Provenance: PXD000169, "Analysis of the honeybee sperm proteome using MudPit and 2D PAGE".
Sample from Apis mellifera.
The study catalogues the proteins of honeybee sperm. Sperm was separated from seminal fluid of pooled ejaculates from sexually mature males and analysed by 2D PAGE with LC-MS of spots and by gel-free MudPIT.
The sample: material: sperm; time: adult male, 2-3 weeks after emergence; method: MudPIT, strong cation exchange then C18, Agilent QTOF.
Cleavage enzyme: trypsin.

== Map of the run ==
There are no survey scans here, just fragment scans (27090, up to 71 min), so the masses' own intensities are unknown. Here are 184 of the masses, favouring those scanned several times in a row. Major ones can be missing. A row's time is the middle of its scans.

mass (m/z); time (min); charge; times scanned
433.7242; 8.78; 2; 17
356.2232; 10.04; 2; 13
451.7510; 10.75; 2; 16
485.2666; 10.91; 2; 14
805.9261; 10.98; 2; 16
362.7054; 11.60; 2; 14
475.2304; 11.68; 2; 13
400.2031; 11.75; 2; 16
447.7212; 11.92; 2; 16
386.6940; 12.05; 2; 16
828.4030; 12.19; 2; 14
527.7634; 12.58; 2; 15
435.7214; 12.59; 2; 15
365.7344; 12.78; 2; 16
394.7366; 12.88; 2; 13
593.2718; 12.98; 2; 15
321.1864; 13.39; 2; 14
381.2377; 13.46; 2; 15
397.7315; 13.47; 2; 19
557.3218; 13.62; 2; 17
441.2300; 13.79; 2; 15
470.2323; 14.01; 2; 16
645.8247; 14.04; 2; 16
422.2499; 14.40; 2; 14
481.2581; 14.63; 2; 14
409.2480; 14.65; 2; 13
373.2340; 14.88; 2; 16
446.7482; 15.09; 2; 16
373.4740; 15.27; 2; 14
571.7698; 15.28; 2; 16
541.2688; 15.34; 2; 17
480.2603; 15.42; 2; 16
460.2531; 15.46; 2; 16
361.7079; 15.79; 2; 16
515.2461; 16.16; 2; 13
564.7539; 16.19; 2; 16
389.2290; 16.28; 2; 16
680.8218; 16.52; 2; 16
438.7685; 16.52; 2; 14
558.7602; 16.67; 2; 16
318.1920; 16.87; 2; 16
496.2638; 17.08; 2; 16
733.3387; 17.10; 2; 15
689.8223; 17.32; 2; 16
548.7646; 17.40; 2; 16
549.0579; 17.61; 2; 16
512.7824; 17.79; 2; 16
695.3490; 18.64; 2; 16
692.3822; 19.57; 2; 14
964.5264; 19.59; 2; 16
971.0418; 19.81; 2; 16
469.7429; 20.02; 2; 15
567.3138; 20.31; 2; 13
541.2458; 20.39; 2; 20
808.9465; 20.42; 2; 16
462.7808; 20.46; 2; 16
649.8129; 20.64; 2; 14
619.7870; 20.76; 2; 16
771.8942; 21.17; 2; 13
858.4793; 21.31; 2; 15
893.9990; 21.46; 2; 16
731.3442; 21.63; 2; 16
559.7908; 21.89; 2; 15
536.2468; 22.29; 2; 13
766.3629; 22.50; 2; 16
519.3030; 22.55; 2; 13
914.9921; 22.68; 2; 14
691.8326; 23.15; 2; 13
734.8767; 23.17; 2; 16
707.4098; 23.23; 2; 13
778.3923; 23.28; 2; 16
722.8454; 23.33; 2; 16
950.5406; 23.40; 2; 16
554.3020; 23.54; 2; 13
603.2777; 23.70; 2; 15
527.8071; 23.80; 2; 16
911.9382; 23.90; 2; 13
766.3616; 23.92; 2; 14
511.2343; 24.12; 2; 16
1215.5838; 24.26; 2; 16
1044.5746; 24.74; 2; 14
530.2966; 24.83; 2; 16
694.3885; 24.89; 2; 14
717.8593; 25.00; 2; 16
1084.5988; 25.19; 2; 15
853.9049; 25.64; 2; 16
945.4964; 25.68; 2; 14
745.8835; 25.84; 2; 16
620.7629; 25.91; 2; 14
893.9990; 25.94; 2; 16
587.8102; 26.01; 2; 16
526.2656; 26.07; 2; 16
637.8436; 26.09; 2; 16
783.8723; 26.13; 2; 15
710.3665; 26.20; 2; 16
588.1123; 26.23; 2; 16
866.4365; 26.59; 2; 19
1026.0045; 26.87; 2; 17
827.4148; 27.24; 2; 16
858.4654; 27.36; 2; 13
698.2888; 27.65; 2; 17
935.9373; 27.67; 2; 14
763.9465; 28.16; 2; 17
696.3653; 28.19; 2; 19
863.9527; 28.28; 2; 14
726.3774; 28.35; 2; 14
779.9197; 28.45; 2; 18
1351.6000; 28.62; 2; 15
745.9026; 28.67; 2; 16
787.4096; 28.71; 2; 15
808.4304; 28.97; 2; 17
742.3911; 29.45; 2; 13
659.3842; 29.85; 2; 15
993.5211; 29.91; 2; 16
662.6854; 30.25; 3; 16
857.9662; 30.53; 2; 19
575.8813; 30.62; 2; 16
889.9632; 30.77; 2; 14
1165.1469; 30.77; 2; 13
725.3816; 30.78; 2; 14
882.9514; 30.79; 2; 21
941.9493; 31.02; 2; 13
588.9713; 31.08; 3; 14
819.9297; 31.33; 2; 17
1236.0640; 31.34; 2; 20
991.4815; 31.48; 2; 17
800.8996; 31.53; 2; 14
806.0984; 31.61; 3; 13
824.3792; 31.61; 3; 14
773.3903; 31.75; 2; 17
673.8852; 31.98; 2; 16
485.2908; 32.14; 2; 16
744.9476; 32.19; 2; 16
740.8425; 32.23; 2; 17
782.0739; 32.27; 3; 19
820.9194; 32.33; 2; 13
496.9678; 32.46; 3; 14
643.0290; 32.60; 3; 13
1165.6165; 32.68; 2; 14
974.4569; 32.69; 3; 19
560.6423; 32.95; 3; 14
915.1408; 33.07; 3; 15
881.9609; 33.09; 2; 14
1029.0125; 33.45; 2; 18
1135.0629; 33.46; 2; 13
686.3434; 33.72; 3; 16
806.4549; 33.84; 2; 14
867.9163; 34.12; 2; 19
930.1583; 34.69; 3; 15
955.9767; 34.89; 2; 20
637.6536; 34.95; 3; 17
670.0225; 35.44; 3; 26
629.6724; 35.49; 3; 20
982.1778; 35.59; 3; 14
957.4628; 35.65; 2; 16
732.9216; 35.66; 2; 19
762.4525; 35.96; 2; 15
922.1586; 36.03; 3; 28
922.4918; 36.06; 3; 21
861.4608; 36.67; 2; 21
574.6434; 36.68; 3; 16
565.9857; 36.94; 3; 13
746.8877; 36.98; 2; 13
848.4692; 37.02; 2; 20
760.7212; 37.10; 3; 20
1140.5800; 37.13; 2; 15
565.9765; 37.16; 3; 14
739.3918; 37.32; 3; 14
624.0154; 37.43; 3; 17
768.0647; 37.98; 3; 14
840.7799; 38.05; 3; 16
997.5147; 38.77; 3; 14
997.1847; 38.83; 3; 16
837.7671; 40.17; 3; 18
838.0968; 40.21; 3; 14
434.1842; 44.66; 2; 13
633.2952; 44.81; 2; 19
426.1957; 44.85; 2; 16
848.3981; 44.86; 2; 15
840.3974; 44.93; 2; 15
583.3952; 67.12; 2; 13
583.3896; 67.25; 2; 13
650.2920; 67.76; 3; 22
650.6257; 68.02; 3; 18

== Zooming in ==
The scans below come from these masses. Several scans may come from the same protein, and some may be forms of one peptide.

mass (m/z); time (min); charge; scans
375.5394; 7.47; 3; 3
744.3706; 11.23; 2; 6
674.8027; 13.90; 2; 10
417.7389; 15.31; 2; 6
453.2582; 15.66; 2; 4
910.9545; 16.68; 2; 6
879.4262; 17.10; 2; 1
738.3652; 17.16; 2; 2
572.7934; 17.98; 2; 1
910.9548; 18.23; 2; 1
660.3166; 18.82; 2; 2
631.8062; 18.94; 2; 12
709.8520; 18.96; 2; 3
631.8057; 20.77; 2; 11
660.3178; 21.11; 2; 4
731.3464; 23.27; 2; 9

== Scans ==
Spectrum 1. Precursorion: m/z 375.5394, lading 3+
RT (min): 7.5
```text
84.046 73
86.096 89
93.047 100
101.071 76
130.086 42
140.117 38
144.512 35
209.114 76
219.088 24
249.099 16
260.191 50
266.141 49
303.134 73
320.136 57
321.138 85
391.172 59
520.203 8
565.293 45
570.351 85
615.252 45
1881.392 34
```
Peak labels: none made
Assignment: no peptide assigned

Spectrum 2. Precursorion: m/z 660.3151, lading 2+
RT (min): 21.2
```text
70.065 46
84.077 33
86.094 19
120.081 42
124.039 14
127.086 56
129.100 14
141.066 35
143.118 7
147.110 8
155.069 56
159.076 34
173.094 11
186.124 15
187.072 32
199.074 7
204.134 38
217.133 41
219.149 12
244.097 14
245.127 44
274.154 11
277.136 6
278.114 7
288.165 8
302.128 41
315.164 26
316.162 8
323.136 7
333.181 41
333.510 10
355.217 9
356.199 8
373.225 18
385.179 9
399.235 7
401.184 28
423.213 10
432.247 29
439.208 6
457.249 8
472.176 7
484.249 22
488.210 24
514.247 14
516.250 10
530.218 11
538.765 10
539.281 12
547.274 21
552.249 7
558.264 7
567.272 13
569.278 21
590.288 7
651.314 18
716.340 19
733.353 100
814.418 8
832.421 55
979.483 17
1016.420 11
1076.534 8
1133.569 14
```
Peak labels:
147.110  y1 +K
204.134  y2 +G
333.181  y3 +E
432.247  y4 +V
547.274  y5 +D
733.353  y6 +W
832.421  y7 +V
979.483  y8 +F
1076.534  y9 +P
538.765  y9++
1133.569  y10 +G
567.272  y10++
187.072  b2 +GE
244.097  b3 +G
488.210  b5 +PF
129.100  y1-H2O
186.124  y2-H2O
315.164  y3-H2O
316.162  y3-NH3
716.340  y6-NH3
814.418  y7-H2O
558.264  y10-H2O++
323.136  b4-H2O
569.278  b6-H2O
159.076  a2
651.314  parent-H2O++
217.133  int. PF-CO
245.127  int. PF
401.184  int. VWD
530.218  int. WDVE
70.065  imm(P)
120.081  imm(F)
Assignment: GEGPFVWDVEGK
Certainty: almost certain, 99%
From: Ornithine aminotransferase, mitochondrial (410582, A0A7M7IW91)

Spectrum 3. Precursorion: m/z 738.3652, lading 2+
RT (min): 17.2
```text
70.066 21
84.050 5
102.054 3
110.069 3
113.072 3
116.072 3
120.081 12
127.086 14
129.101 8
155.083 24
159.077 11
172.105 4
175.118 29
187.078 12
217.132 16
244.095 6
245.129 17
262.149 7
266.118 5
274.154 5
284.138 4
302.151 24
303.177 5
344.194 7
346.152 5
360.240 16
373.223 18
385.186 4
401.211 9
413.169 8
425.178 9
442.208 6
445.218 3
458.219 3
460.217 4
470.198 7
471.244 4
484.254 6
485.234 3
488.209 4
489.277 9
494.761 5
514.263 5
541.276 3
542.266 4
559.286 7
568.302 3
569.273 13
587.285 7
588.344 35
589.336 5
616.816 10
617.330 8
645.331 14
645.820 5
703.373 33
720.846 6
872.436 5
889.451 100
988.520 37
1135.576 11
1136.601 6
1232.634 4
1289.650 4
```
Against scan 2, this peptide measures about 156.10 Da heavier. Shared peaks include that scan's b2, b3 and b5. Shifted by that mass: that scan's y2 to 360.240 (y3 here), y3 to 489.277 (y4 here), y4 to 588.344 (y5 here), y5 to 703.373 (y6 here), y6 to 889.451 (y7 here).
Peak labels:
175.118  y1 +R
360.240  y3 +GK
489.277  y4 +E
588.344  y5 +V
703.373  y6 +D
889.451  y7 +W
445.218  y7++
988.520  y8 +V
494.761  y8++
1135.576  y9 +F
568.302  y9++
1232.634  y10 +P
616.816  y10++
1289.650  y11 +G
645.331  y11++
187.078  b2 +GE
244.095  b3 +G
488.209  b5 +PF
587.285  b6 +V
872.436  y7-NH3
559.286  y9-H2O++
470.198  b5-H2O
569.273  b6-H2O
159.077  a2
460.217  a5
127.086  int. GP-CO
155.083  int. GP
217.132  int. PF-CO
245.129  int. PF
302.151  int. GPF
344.194  int. PFV
401.211  int. GPFV
70.066  imm(P)
102.054  imm(E)
120.081  imm(F)
Assignment: GEGPFVWDVEGKR
Certainty: almost certain, 99%
From: Ornithine aminotransferase, mitochondrial (410582, A0A7M7IW91)

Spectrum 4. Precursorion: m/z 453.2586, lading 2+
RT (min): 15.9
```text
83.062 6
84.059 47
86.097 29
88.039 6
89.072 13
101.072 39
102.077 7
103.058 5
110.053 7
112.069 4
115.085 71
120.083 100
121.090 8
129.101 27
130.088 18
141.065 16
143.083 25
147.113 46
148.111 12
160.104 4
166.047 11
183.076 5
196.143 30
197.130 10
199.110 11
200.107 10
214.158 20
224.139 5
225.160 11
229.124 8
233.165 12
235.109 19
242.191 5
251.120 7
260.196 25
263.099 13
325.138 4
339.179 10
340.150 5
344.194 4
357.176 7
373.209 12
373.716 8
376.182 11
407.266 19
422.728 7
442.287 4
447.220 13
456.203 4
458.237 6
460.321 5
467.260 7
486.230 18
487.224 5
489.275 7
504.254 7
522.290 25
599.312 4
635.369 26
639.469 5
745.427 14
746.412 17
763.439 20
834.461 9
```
Peak labels:
147.113  y1 +K
260.196  y2 +L
407.266  y3 +F
522.290  y4 +D
635.369  y5 +L
763.439  y6 +Q
834.461  y7 +A
143.083  b2 +AA
129.101  y1-H2O
130.088  y1-NH3
242.191  y2-H2O
745.427  y6-H2O
746.412  y6-NH3
373.209  y6-H2O++
373.716  y6-NH3++
115.085  a2
235.109  int. DF-CO
263.099  int. DF
357.176  int. QLD
376.182  int. LDF
489.275  int. LDFL
86.097  imm(L/I)
88.039  imm(D)
101.072  imm(Q)
120.083  imm(F)
102.077  imm(Q) 13C
Assignment: AAQLDFLK
Certainty: almost certain, 98%
From: Cytochrome b-c1 complex subunit 7 (102655970, A0A7M7GZW5)

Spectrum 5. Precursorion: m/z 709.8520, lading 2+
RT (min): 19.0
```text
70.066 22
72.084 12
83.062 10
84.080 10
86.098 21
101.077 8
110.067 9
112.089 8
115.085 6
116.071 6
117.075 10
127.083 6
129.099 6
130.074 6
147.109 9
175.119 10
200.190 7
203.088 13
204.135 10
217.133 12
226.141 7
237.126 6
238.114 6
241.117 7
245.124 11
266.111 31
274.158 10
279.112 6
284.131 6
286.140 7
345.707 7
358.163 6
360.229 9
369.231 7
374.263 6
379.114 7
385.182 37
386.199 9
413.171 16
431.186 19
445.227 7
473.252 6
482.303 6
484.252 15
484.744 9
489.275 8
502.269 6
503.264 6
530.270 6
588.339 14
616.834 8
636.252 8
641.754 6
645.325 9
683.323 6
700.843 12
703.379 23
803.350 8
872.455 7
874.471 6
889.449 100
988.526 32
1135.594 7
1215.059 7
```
Relative to scan 3, this peptide measures about 57.03 Da lighter. The peaks in common include scan 3's y4, y5, y6, y7, y7++, y8, y9 and y11++. Moved by the same mass: scan 3's b5 to 431.186 (b4 here), b6 to 530.270 (b5 here).
Peak labels:
175.119  y1 +R
360.229  y3 +GK
489.275  y4 +E
588.339  y5 +V
703.379  y6 +D
889.449  y7 +W
445.227  y7++
988.526  y8 +V
1135.594  y9 +F
616.834  y10++ +P
645.325  y11++ +G
284.131  b3 +EGP
431.186  b4 +F
530.270  b5 +V
872.455  y7-NH3
266.111  b3-H2O
413.171  b4-H2O
502.269  a5
700.843  parent-H2O++
217.133  int. PF-CO
245.124  int. PF
286.140  int. VEG
70.066  imm(P)
84.080  imm(K-NH3)
112.089  imm(R-NH3)
Assignment: EGPFVWDVEGKR
Certainty: almost certain, 99%
From: Ornithine aminotransferase, mitochondrial (410582, A0A7M7IW91)

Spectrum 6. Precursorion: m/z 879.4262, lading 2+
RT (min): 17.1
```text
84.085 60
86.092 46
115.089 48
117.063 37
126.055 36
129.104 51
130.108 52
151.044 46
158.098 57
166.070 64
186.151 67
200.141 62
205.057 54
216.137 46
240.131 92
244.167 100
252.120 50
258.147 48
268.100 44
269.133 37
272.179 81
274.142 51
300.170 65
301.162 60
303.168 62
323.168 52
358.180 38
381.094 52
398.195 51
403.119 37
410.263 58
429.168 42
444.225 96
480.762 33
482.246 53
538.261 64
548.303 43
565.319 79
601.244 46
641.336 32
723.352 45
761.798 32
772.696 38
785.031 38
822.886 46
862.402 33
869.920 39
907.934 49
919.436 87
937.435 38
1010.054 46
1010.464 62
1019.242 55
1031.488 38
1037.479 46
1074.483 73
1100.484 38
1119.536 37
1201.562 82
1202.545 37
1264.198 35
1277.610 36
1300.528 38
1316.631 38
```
Peak labels:
565.319  y4
937.435  y7 +EQD
1100.484  y8 +Y
1201.562  y9 +T
258.147  b2 +EK
444.225  b3 +W
158.098  y1-NH3
548.303  y4-NH3
919.436  y7-H2O
240.131  b2-H2O
641.336  b5-NH3
Assignment: EKWITYEQDINYR
Certainty: highly likely, 90%
From: Cytochrome b-c1 complex subunit 7 (102655970, A0A7M7GZW5)

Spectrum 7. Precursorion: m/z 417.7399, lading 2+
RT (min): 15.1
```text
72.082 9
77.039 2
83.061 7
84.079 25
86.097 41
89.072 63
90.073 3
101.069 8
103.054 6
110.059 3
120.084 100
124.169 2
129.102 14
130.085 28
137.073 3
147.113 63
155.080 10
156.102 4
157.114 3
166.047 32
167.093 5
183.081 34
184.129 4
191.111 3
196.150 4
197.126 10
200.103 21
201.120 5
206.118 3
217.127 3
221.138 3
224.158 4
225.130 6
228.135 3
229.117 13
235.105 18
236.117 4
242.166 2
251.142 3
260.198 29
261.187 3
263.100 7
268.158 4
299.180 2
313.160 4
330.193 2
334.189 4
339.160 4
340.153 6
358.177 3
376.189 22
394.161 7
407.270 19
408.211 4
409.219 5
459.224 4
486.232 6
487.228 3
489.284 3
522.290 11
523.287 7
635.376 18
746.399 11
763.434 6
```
Against scan 4, the neutral mass is about 71.04 Da lighter. Shared peaks include that scan's y1, y2, y3, y4, y5 and y6.
Peak labels:
147.113  y1 +K
260.198  y2 +L
407.270  y3 +F
522.290  y4 +D
635.376  y5 +L
763.434  y6 +Q
200.103  b2 +AQ
129.102  y1-H2O
130.085  y1-NH3
201.120  int. LD-CO
229.117  int. LD
235.105  int. DF-CO
263.100  int. DF
376.189  int. LDF
84.079  imm(K-NH3)
86.097  imm(L/I)
101.069  imm(Q)
523.287  y4 13C
Assignment: AQLDFLK
Certainty: almost certain, 99%
From: Cytochrome b-c1 complex subunit 7 (102655970, A0A7M7GZW5)

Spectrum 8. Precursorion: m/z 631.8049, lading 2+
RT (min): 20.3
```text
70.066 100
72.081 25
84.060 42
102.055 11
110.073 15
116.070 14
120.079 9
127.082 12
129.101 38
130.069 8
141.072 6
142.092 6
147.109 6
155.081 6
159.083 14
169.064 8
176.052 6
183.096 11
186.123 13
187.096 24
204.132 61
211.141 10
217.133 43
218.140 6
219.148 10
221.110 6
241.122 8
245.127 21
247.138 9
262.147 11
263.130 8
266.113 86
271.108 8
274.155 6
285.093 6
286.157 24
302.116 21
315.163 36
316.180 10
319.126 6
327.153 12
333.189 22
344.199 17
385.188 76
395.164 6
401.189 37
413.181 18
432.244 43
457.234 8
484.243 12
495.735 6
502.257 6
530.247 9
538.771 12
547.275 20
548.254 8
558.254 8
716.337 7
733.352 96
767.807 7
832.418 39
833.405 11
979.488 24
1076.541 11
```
Against scan 2, this peptide measures about 57.02 Da lighter. Recurring here: scan 2's y2, y4, y5, y6, y7, y8, y9 and y9++.
Peak labels:
147.109  y1 +K
204.132  y2 +G
432.244  y4 +VE
547.275  y5 +D
733.352  y6 +W
832.418  y7 +V
979.488  y8 +F
1076.541  y9 +P
538.771  y9++
530.247  b5
716.337  b6 +W
129.101  y1-H2O
186.123  y2-H2O
315.163  y3-H2O
169.064  b2-H2O
266.113  b3-H2O
413.181  b4-H2O
102.055  a1
502.257  a5
155.081  int. GP
217.133  int. PF-CO
245.127  int. PF
286.157  int. VW
302.116  int. WD
344.199  int. PFV
548.254  int. FVWD
70.066  imm(P)
72.081  imm(V)
120.079  imm(F)
218.140  int. PF-CO 13C
Assignment: EGPFVWDVEGK
Certainty: almost certain, 99%
From: Ornithine aminotransferase, mitochondrial (410582, A0A7M7IW91)

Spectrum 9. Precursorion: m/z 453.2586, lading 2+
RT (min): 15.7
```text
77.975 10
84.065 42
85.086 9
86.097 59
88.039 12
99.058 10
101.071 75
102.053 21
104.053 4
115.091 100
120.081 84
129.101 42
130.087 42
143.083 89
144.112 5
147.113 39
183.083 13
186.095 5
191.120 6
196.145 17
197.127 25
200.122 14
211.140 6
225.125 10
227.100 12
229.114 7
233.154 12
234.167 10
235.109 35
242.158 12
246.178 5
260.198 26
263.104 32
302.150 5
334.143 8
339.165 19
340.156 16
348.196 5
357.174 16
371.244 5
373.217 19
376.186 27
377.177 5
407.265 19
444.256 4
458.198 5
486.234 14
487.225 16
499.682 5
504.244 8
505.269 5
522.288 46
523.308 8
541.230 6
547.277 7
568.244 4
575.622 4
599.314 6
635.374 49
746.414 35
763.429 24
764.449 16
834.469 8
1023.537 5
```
Same precursor as scan 4 and at about the same time. The peaks in common include scan 4's b2, y1, y2, y3, y4, y5, y6 and y7.
Peak labels:
147.113  y1 +K
260.198  y2 +L
407.265  y3 +F
522.288  y4 +D
635.374  y5 +L
763.429  y6 +Q
834.469  y7 +A
143.083  b2 +AA
129.101  y1-H2O
130.087  y1-NH3
505.269  y4-NH3
746.414  y6-NH3
373.217  y6-H2O++
115.091  a2
444.256  parent-H2O++
229.114  int. LD
235.109  int. DF-CO
263.104  int. DF
357.174  int. QLD
376.186  int. LDF
504.244  int. QLDF
86.097  imm(L/I)
88.039  imm(D)
101.071  imm(Q)
120.081  imm(F)
Assignment: AAQLDFLK
Certainty: almost certain, 98%
From: Cytochrome b-c1 complex subunit 7 (102655970, A0A7M7GZW5)

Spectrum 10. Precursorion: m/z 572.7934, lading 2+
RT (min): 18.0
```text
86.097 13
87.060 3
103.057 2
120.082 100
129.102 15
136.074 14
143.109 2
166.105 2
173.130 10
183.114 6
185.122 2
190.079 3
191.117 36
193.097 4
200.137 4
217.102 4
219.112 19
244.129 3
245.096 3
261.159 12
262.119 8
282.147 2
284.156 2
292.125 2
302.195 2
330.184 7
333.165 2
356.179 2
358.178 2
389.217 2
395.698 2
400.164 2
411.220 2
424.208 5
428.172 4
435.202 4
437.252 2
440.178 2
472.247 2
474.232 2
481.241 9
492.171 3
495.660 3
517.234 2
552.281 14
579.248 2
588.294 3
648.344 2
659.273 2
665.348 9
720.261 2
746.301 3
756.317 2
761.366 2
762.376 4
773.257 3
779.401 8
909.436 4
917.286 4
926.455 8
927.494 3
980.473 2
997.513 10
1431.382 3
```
Peak labels:
261.159  y2 +NK
424.208  y3 +Y
481.241  y4 +G
552.281  y5 +A
665.348  y6 +L
779.401  y7 +N
926.455  y8 +F
997.513  y9 +A
219.112  b2 +FA
129.102  y1-H2O
244.129  y2-NH3
648.344  y6-NH3
762.376  y7-NH3
909.436  y8-NH3
980.473  b9-H2O
191.117  a2
262.119  int. FN
292.125  int. AGY
86.097  imm(L/I)
120.082  imm(F)
136.074  imm(Y)
Assignment: FAFNLAGYNK
Certainty: almost certain, 99%
From: Cytochrome b-c1 complex subunit 7 (102655970, A0A7M7GZW5)

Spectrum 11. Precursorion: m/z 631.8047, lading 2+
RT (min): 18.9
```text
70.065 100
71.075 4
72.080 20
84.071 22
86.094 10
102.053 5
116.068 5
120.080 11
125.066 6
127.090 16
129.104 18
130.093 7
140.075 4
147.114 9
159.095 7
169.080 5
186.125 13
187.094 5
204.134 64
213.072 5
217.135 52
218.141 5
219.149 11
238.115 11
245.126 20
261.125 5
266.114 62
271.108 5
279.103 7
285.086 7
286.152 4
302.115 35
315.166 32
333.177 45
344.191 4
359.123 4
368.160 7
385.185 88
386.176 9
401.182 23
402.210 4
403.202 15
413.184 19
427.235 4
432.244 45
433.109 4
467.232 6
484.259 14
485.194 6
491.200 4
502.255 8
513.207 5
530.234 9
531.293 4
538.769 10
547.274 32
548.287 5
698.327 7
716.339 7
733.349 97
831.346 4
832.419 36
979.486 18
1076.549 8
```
The same precursor as scan 8. The peaks in common include that scan's y2, y4, y5, y6, y7, y8, y9 and y9++.
Peak labels:
147.114  y1 +K
204.134  y2 +G
333.177  y3 +E
432.244  y4 +V
547.274  y5 +D
733.349  y6 +W
832.419  y7 +V
979.486  y8 +F
1076.549  y9 +P
538.769  y9++
716.339  b6
129.104  y1-H2O
186.125  y2-H2O
315.166  y3-H2O
266.114  b3-H2O
413.184  b4-H2O
698.327  b6-H2O
102.053  a1
217.135  int. PF-CO
245.126  int. PF
286.152  int. VW
302.115  int. WD
344.191  int. PFV
401.182  int. VWD
70.065  imm(P)
72.080  imm(V)
120.080  imm(F)
218.141  int. PF-CO 13C
548.287  y5 13C
Assignment: EGPFVWDVEGK
Certainty: almost certain, 99%
From: Ornithine aminotransferase, mitochondrial (410582, A0A7M7IW91)

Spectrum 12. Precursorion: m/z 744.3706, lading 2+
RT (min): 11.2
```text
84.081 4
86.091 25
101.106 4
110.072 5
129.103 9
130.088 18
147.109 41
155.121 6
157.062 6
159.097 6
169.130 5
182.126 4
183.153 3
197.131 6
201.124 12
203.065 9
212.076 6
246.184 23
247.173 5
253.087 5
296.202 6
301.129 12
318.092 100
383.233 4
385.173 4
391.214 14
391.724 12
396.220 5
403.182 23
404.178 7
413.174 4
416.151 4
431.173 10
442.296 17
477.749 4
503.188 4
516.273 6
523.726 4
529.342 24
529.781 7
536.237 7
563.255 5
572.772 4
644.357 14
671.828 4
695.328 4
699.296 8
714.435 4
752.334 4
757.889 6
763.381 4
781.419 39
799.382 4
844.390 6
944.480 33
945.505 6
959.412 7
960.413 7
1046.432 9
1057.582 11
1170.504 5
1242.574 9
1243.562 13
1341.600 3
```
Peak labels:
147.109  y1 +K
246.184  y2 +V
442.296  y4 +PV
529.342  y5 +S
644.357  y6 +D
781.419  y7 +H
391.214  y7++
944.480  y8 +Y
1057.582  y9 +I
203.065  b2 +SD
318.092  b3 +D
431.173  b4 +I
844.390  b7 +IYH
959.412  b8 +D
1046.432  b9 +S
523.726  b9++
1242.574  b11 +PV
1341.600  b12 +V
129.103  y1-H2O
130.088  y1-NH3
763.381  y7-H2O
413.174  b4-H2O
563.255  b10-H2O++
403.182  a4
169.130  int. PV-CO
197.131  int. PV
301.129  int. YH
383.233  int. SPVV
416.151  int. YHD
503.188  int. YHDS
84.081  imm(K-NH3)
101.106  imm(K)
110.072  imm(H)
404.178  a4 13C
960.413  b8 13C
Assignment: SDDIIYHDSPVVK
Certainty: almost certain, 99%
From: Cytochrome b-c1 complex subunit 7 (102655970, A0A7M7GZW5)

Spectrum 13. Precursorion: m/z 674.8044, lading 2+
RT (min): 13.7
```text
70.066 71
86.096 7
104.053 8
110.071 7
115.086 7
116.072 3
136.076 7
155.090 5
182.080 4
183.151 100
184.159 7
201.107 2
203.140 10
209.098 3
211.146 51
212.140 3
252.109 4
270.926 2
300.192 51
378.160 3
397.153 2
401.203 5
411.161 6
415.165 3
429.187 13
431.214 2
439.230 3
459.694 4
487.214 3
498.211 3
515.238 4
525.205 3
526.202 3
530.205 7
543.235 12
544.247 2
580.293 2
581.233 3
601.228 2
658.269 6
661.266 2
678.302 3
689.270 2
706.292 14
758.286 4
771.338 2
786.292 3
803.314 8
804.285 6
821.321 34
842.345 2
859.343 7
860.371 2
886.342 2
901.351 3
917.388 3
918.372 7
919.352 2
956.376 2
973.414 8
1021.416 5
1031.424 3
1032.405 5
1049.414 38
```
Peak labels:
203.140  y2 +IA
300.192  y3 +P
429.187  b4
543.235  b5 +N
706.292  b6 +Y
821.321  b7 +D
411.161  b7++
918.372  b8 +P
459.694  b8++
1049.414  b9 +M
525.205  b9++
526.202  b5-NH3
689.270  b6-NH3
803.314  b7-H2O
804.285  b7-NH3
901.351  b8-NH3
1032.405  b9-NH3
515.238  a5
678.302  a6
1021.416  a9
183.151  int. PI-CO
211.146  int. PI
252.109  int. HN
439.230  int. PMPI
530.205  int. HNYD
70.066  imm(P)
86.096  imm(L/I)
104.053  imm(M)
110.071  imm(H)
136.076  imm(Y)
184.159  int. PI-CO 13C
544.247  b5 13C
Assignment: YGAHNYDPMPIA
Certainty: almost certain, 99%
From: Ornithine aminotransferase, mitochondrial (410582, A0A7M7IW91)

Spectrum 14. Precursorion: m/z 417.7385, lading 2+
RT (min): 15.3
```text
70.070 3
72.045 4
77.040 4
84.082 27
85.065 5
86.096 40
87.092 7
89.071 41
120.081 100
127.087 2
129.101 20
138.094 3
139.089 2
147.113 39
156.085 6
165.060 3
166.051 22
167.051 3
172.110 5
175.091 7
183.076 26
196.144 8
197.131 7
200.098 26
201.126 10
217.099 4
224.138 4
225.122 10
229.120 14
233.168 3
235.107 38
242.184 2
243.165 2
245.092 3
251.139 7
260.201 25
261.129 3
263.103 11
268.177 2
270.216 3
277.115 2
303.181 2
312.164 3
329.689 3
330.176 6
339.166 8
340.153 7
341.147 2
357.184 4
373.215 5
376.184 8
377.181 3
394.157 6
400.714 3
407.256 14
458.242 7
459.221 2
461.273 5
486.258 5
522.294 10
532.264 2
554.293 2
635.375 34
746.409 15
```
The same precursor as scan 7 and at about the same time. The peaks in common include scan 7's b2, y1, y2, y4 and y5.
Peak labels:
147.113  y1 +K
260.201  y2 +L
407.256  y3 +F
522.294  y4 +D
635.375  y5 +L
200.098  b2 +AQ
129.101  y1-H2O
242.184  y2-H2O
243.165  y2-NH3
746.409  y6-NH3
373.215  y6-H2O++
183.076  b2-NH3
172.110  a2
201.126  int. LD-CO
229.120  int. LD
235.107  int. DF-CO
263.103  int. DF
376.184  int. LDF
84.082  imm(K-NH3)
86.096  imm(L/I)
120.081  imm(F)
377.181  int. LDF 13C
Assignment: AQLDFLK
Certainty: almost certain, 99%
From: Cytochrome b-c1 complex subunit 7 (102655970, A0A7M7GZW5)

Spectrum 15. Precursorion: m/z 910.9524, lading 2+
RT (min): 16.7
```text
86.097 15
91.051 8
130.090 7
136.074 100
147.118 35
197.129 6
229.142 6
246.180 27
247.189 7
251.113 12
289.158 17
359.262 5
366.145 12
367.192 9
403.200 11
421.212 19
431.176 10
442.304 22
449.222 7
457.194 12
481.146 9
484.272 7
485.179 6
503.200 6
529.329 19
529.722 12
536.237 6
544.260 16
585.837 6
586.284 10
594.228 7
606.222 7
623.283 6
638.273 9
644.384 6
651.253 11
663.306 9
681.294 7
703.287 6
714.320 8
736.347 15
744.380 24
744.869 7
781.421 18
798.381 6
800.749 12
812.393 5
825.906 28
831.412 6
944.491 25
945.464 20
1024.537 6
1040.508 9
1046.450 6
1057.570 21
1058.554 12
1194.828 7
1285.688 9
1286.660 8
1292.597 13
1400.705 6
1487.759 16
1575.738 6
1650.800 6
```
Relative to scan 12, the neutral mass is about 333.16 Da heavier. The peaks in common include scan 12's y2, y4, y5, y7, y8 and y9. Moved by the same mass: that scan's b2 to 536.237 (b5 here), b3 to 651.253 (b6 here), b8 to 1292.597 (b11 here), b11 to 1575.738 (b14 here).
Peak labels:
147.118  y1 +K
246.180  y2 +V
442.304  y4 +PV
529.329  y5 +S
781.421  y7 +HD
944.491  y8 +Y
1057.570  y9 +I
585.837  y10++ +I
1285.688  y11 +D
1400.705  y12 +D
1487.759  y13 +S
744.380  y13++
1650.800  y14 +Y
825.906  y14++
421.212  b4
536.237  b5 +D
651.253  b6 +D
1040.508  b9 +IIY
1292.597  b11 +HD
1575.738  b14 +SPV
130.090  y1-NH3
403.200  b4-H2O
681.294  b12-H2O++
197.129  int. PV
431.176  int. SDDI
86.097  imm(L/I)
136.074  imm(Y)
Assignment: GLYSDDIIYHDSPVVK
Certainty: almost certain, 99%
From: Cytochrome b-c1 complex subunit 7 (102655970, A0A7M7GZW5)

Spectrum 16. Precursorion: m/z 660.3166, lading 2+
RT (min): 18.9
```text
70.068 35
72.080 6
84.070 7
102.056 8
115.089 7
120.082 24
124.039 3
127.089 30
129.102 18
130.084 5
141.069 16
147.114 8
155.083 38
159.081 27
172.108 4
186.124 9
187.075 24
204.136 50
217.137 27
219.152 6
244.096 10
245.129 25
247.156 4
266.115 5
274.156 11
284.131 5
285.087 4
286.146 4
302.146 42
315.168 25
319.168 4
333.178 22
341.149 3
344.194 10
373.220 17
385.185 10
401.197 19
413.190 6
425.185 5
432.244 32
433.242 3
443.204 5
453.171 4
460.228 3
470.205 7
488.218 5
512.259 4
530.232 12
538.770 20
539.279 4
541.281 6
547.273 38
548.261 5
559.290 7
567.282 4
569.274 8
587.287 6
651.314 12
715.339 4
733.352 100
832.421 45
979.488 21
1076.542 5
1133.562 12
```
The same precursor as scan 2, but 2 min earlier. Shared peaks include scan 2's y5, y6, y7, y8, y9, y9++, y10 and y10++.
Peak labels:
147.114  y1 +K
204.136  y2 +G
333.178  y3 +E
432.244  y4 +V
547.273  y5 +D
733.352  y6 +W
832.421  y7 +V
979.488  y8 +F
1076.542  y9 +P
538.770  y9++
1133.562  y10 +G
567.282  y10++
187.075  b2 +GE
244.096  b3 +G
341.149  b4 +P
488.218  b5 +F
587.287  b6 +V
129.102  y1-H2O
130.084  y1-NH3
186.124  y2-H2O
315.168  y3-H2O
530.232  y5-NH3
715.339  y6-H2O
470.205  b5-H2O
569.274  b6-H2O
159.081  a2
559.290  a6
651.314  parent-H2O++
127.089  int. GP-CO
155.083  int. GP
217.137  int. PF-CO
245.129  int. PF
302.146  int. GPF
344.194  int. PFV
70.068  imm(P)
72.080  imm(V)
102.056  imm(E)
120.082  imm(F)
433.242  y4 13C
539.279  y9++ 13C
Assignment: GEGPFVWDVEGK
Certainty: almost certain, 99%
From: Ornithine aminotransferase, mitochondrial (410582, A0A7M7IW91)

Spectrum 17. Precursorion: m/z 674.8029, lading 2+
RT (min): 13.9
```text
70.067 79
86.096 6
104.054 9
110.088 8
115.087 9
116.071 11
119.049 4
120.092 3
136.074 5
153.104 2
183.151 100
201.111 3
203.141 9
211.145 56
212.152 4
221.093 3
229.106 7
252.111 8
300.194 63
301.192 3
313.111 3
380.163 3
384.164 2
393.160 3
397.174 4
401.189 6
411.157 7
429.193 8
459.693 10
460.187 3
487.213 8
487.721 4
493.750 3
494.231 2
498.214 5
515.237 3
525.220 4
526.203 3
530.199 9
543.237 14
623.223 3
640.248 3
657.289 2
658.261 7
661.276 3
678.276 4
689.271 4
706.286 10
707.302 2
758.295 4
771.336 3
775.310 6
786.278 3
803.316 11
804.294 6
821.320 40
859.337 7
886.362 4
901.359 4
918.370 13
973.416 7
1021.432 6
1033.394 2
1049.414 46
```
Same precursor as scan 13 and at about the same time. Shared peaks include scan 13's b6, b7, b7++, b8, b8++, b9, y2 and y3.
Peak labels:
203.141  y2 +IA
300.194  y3 +P
221.093  b2 +YG
429.193  b4 +AH
543.237  b5 +N
706.286  b6 +Y
821.320  b7 +D
411.157  b7++
918.370  b8 +P
459.693  b8++
1049.414  b9 +M
525.220  b9++
526.203  b5-NH3
689.271  b6-NH3
803.316  b7-H2O
804.294  b7-NH3
901.359  b8-NH3
401.189  a4
515.237  a5
1021.432  a9
183.151  int. PI-CO
201.111  int. PM-CO
211.145  int. PI
229.106  int. PM
252.111  int. HN
530.199  int. HNYD
70.067  imm(P)
86.096  imm(L/I)
104.054  imm(M)
136.074  imm(Y)
212.152  int. PI 13C
301.192  y3 13C
460.187  b8++ 13C
Assignment: YGAHNYDPMPIA
Certainty: almost certain, 99%
From: Ornithine aminotransferase, mitochondrial (410582, A0A7M7IW91)

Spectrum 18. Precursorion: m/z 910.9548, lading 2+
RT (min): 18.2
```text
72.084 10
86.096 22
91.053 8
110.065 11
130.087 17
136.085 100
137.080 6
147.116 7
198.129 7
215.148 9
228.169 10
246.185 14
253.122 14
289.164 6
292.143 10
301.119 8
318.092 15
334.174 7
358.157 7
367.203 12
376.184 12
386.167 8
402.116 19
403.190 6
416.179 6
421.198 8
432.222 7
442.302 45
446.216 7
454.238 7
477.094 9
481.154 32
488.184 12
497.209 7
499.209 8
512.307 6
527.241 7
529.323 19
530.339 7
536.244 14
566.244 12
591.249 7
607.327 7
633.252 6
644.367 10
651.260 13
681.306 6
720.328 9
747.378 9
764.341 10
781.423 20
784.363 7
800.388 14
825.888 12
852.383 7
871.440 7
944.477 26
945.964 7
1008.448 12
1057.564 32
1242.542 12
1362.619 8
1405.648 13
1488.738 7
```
The same precursor as scan 15, but 2 min later. Shared peaks include scan 15's y1, y2, y4, y5, y7, y8, y9 and y14++.
Peak labels:
147.116  y1 +K
246.185  y2 +V
442.302  y4 +PV
529.323  y5 +S
644.367  y6 +D
781.423  y7 +H
944.477  y8 +Y
1057.564  y9 +I
825.888  y14++
334.174  b3 +GLY
421.198  b4 +S
536.244  b5 +D
651.260  b6 +D
764.341  b7 +I
130.087  y1-NH3
228.169  y2-H2O
512.307  y5-NH3
403.190  b4-H2O
633.252  b6-H2O
681.306  b12-H2O++
318.092  int. SDD
481.154  int. YSDD
86.096  imm(L/I)
Assignment: GLYSDDIIYHDSPVVK
Certainty: almost certain, 99%
From: Cytochrome b-c1 complex subunit 7 (102655970, A0A7M7GZW5)

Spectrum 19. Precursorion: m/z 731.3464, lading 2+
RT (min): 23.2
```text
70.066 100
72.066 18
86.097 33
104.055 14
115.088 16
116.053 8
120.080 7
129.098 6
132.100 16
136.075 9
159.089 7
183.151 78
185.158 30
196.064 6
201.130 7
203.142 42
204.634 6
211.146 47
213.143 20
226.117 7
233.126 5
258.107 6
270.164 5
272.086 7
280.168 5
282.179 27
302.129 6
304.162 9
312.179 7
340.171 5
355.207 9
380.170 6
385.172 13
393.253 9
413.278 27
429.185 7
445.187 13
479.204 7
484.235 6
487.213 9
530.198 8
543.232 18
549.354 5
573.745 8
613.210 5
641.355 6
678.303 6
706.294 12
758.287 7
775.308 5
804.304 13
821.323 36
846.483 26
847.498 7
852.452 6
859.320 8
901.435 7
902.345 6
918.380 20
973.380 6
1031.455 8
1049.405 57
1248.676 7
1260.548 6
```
Against scan 13, the neutral mass is about 113.08 Da heavier. Shared peaks include that scan's b4, b5, b6, b7, b8 and b9. Moved by the same mass: scan 13's y3 to 413.278 (y4 here).
Peak labels:
132.100  y1 +L
203.142  y2 +A
413.278  y4 +PI
641.355  y6 +PM
429.185  b4
543.232  b5 +N
706.294  b6 +Y
821.323  b7 +D
918.380  b8 +P
1049.405  b9 +M
573.745  b10++ +P
901.435  y8-H2O
804.304  b7-NH3
678.303  a6
183.151  int. PI-CO
211.146  int. PI
282.179  int. PIA
380.170  int. GAHN
530.198  int. HNYD
70.066  imm(P)
86.097  imm(L/I)
104.055  imm(M)
136.075  imm(Y)
Assignment: YGAHNYDPMPIAL
Certainty: almost certain, 99%
From: Ornithine aminotransferase, mitochondrial (410582, A0A7M7IW91)

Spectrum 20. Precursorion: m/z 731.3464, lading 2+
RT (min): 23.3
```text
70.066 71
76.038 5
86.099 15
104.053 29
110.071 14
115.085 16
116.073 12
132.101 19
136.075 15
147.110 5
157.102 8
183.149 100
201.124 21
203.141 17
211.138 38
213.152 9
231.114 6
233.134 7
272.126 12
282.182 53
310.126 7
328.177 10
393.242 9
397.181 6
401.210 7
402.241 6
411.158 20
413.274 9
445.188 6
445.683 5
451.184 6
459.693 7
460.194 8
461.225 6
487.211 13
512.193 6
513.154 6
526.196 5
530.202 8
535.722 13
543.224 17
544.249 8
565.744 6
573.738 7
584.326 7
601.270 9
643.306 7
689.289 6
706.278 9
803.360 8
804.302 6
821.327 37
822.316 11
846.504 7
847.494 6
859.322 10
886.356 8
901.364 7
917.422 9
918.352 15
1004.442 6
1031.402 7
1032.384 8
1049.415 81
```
The same precursor as scan 19 and at about the same time. Shared peaks include scan 19's b5, b6, b7, b9, b10++, y1, y2 and y4.
Peak labels:
132.101  y1 +L
203.141  y2 +A
413.274  y4 +PI
543.224  b5
706.278  b6 +Y
821.327  b7 +D
411.158  b7++
918.352  b8 +P
459.693  b8++
1049.415  b9 +M
573.738  b10++ +P
526.196  b5-NH3
689.289  b6-NH3
804.302  b7-NH3
901.364  b8-NH3
451.184  b8-NH3++
1031.402  b9-H2O
1032.384  b9-NH3
282.182  int. PIA
530.202  int. HNYD
70.066  imm(P)
86.099  imm(L/I)
104.053  imm(M)
110.071  imm(H)
136.075  imm(Y)
460.194  b8++ 13C
822.316  b7 13C
Assignment: YGAHNYDPMPIAL
Certainty: almost certain, 99%
From: Ornithine aminotransferase, mitochondrial (410582, A0A7M7IW91)

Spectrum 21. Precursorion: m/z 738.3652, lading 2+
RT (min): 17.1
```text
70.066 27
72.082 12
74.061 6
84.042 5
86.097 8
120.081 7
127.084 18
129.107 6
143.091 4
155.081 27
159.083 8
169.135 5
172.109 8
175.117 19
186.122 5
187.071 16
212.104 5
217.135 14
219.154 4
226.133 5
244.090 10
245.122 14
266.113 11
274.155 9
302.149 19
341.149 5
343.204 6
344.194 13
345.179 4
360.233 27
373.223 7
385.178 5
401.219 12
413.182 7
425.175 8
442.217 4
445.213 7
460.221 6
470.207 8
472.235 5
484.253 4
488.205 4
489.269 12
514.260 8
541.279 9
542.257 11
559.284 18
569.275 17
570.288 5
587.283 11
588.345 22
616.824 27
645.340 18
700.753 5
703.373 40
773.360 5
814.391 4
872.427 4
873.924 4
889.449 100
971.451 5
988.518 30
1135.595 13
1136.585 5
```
Same precursor as scan 3 and at about the same time. Shared peaks include that scan's y4, y5, y6, y7, y8, y9, y10++ and y11++.
Peak labels:
175.117  y1 +R
360.233  y3 +GK
489.269  y4 +E
588.345  y5 +V
703.373  y6 +D
889.449  y7 +W
988.518  y8 +V
1135.595  y9 +F
616.824  y10++ +P
645.340  y11++ +G
187.071  b2 +GE
244.090  b3 +G
341.149  b4 +P
488.205  b5 +F
587.283  b6 +V
773.360  b7 +W
343.204  y3-NH3
872.427  y7-NH3
559.284  y9-H2O++
470.207  b5-H2O
569.275  b6-H2O
460.221  a5
127.084  int. GP-CO
155.081  int. GP
186.122  int. GK
302.149  int. GPF
344.194  int. PFV
401.219  int. GPFV
70.066  imm(P)
72.082  imm(V)
84.042  imm(E-H2O)
120.081  imm(F)
1136.585  y9 13C
Assignment: GEGPFVWDVEGKR
Certainty: almost certain, 99%
From: Ornithine aminotransferase, mitochondrial (410582, A0A7M7IW91)

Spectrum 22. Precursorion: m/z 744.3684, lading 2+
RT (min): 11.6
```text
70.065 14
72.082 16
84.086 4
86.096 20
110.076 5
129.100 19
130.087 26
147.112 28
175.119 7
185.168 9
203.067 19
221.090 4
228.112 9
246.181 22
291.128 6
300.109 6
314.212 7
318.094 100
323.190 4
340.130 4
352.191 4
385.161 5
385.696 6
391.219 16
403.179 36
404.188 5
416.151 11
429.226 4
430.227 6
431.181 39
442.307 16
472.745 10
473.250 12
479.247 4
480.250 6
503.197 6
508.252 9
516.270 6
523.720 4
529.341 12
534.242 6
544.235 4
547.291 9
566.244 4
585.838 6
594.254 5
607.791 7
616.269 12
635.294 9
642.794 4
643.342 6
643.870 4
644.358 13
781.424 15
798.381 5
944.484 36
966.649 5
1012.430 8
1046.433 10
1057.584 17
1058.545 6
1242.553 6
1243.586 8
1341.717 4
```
Same precursor as scan 12 and at about the same time. The peaks in common include that scan's y2, y4, y5, y6, y7, y7++, y8 and y9.
Peak labels:
147.112  y1 +K
246.181  y2 +V
442.307  y4 +PV
529.341  y5 +S
644.358  y6 +D
781.424  y7 +H
391.219  y7++
944.484  y8 +Y
472.745  y8++
1057.584  y9 +I
585.838  y10++ +I
643.342  y11++ +D
203.067  b2 +SD
318.094  b3 +D
431.181  b4 +I
1046.433  b9
523.720  b9++
1242.553  b11 +PV
129.100  y1-H2O
130.087  y1-NH3
403.179  a4
340.130  int. HDS
416.151  int. YHD
503.197  int. YHDS
70.065  imm(P)
72.082  imm(V)
86.096  imm(L/I)
404.188  a4 13C
473.250  y8++ 13C
Assignment: SDDIIYHDSPVVK
Certainty: almost certain, 99%
From: Cytochrome b-c1 complex subunit 7 (102655970, A0A7M7GZW5)

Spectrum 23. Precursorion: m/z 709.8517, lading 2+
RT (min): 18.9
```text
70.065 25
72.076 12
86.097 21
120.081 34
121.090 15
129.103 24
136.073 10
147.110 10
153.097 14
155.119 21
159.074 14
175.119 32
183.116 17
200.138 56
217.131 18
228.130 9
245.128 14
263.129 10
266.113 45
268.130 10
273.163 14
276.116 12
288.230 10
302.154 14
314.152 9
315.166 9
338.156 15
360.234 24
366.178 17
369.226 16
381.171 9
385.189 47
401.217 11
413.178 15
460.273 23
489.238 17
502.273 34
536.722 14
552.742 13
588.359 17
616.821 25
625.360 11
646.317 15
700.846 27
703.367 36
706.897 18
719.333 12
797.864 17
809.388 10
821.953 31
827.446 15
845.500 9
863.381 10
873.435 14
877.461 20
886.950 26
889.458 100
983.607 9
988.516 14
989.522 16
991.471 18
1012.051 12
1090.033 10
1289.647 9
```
The same precursor as scan 5 and at about the same time. Recurring here: scan 5's y1, y3, y6, y7, y8 and y10++.
Peak labels:
175.119  y1 +R
360.234  y3 +GK
588.359  y5 +VE
703.367  y6 +D
889.458  y7 +W
988.516  y8 +V
616.821  y10++ +PF
1289.647  y11 +G
266.113  b3-H2O
413.178  b4-H2O
159.074  a2
700.846  parent-H2O++
302.154  int. GPF
315.166  int. EGK
401.217  int. GPFV
70.065  imm(P)
120.081  imm(F)
989.522  y8 13C
Assignment: EGPFVWDVEGKR
Certainty: almost certain, 99%
From: Ornithine aminotransferase, mitochondrial (410582, A0A7M7IW91)

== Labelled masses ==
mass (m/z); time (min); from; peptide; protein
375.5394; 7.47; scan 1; unlabelled; -
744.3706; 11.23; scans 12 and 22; SDDIIYHDSPVVK; Cytochrome b-c1 complex subunit 7 (A0A7M7GZW5)
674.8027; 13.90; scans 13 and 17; YGAHNYDPMPIA; Ornithine aminotransferase, mitochondrial (A0A7M7IW91)
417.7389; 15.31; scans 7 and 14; AQLDFLK; Cytochrome b-c1 complex subunit 7 (A0A7M7GZW5)
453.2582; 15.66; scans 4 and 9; AAQLDFLK; Cytochrome b-c1 complex subunit 7 (A0A7M7GZW5)
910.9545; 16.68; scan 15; GLYSDDIIYHDSPVVK; Cytochrome b-c1 complex subunit 7 (A0A7M7GZW5)
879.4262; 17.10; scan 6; EKWITYEQDINYR; Cytochrome b-c1 complex subunit 7 (A0A7M7GZW5)
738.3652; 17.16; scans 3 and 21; GEGPFVWDVEGKR; Ornithine aminotransferase, mitochondrial (A0A7M7IW91)
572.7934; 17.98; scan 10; FAFNLAGYNK; Cytochrome b-c1 complex subunit 7 (A0A7M7GZW5)
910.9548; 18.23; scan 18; GLYSDDIIYHDSPVVK; Cytochrome b-c1 complex subunit 7 (A0A7M7GZW5)
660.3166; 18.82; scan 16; GEGPFVWDVEGK; Ornithine aminotransferase, mitochondrial (A0A7M7IW91)
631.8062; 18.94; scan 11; EGPFVWDVEGK; Ornithine aminotransferase, mitochondrial (A0A7M7IW91)
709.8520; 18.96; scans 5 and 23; EGPFVWDVEGKR; Ornithine aminotransferase, mitochondrial (A0A7M7IW91)
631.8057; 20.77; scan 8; EGPFVWDVEGK; Ornithine aminotransferase, mitochondrial (A0A7M7IW91)
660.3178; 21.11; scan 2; GEGPFVWDVEGK; Ornithine aminotransferase, mitochondrial (A0A7M7IW91)
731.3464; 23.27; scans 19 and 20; YGAHNYDPMPIAL; Ornithine aminotransferase, mitochondrial (A0A7M7IW91)

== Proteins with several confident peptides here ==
- Scans 2, 3, 5, 8, 11, 13, 16, 17, 19, 20, 21 and 23: 6 peptides of Ornithine aminotransferase, mitochondrial (410582, A0A7M7IW91). These scans cover residues 39-51 and 54-66 of its 490 residues.
- Scans 4, 6, 7, 9, 10, 12, 14, 15, 18 and 22: 6 peptides of Cytochrome b-c1 complex subunit 7 (102655970, A0A7M7GZW5). These scans cover residues 35-44, 46-61, 82-89 and 95-107 of its 142 residues.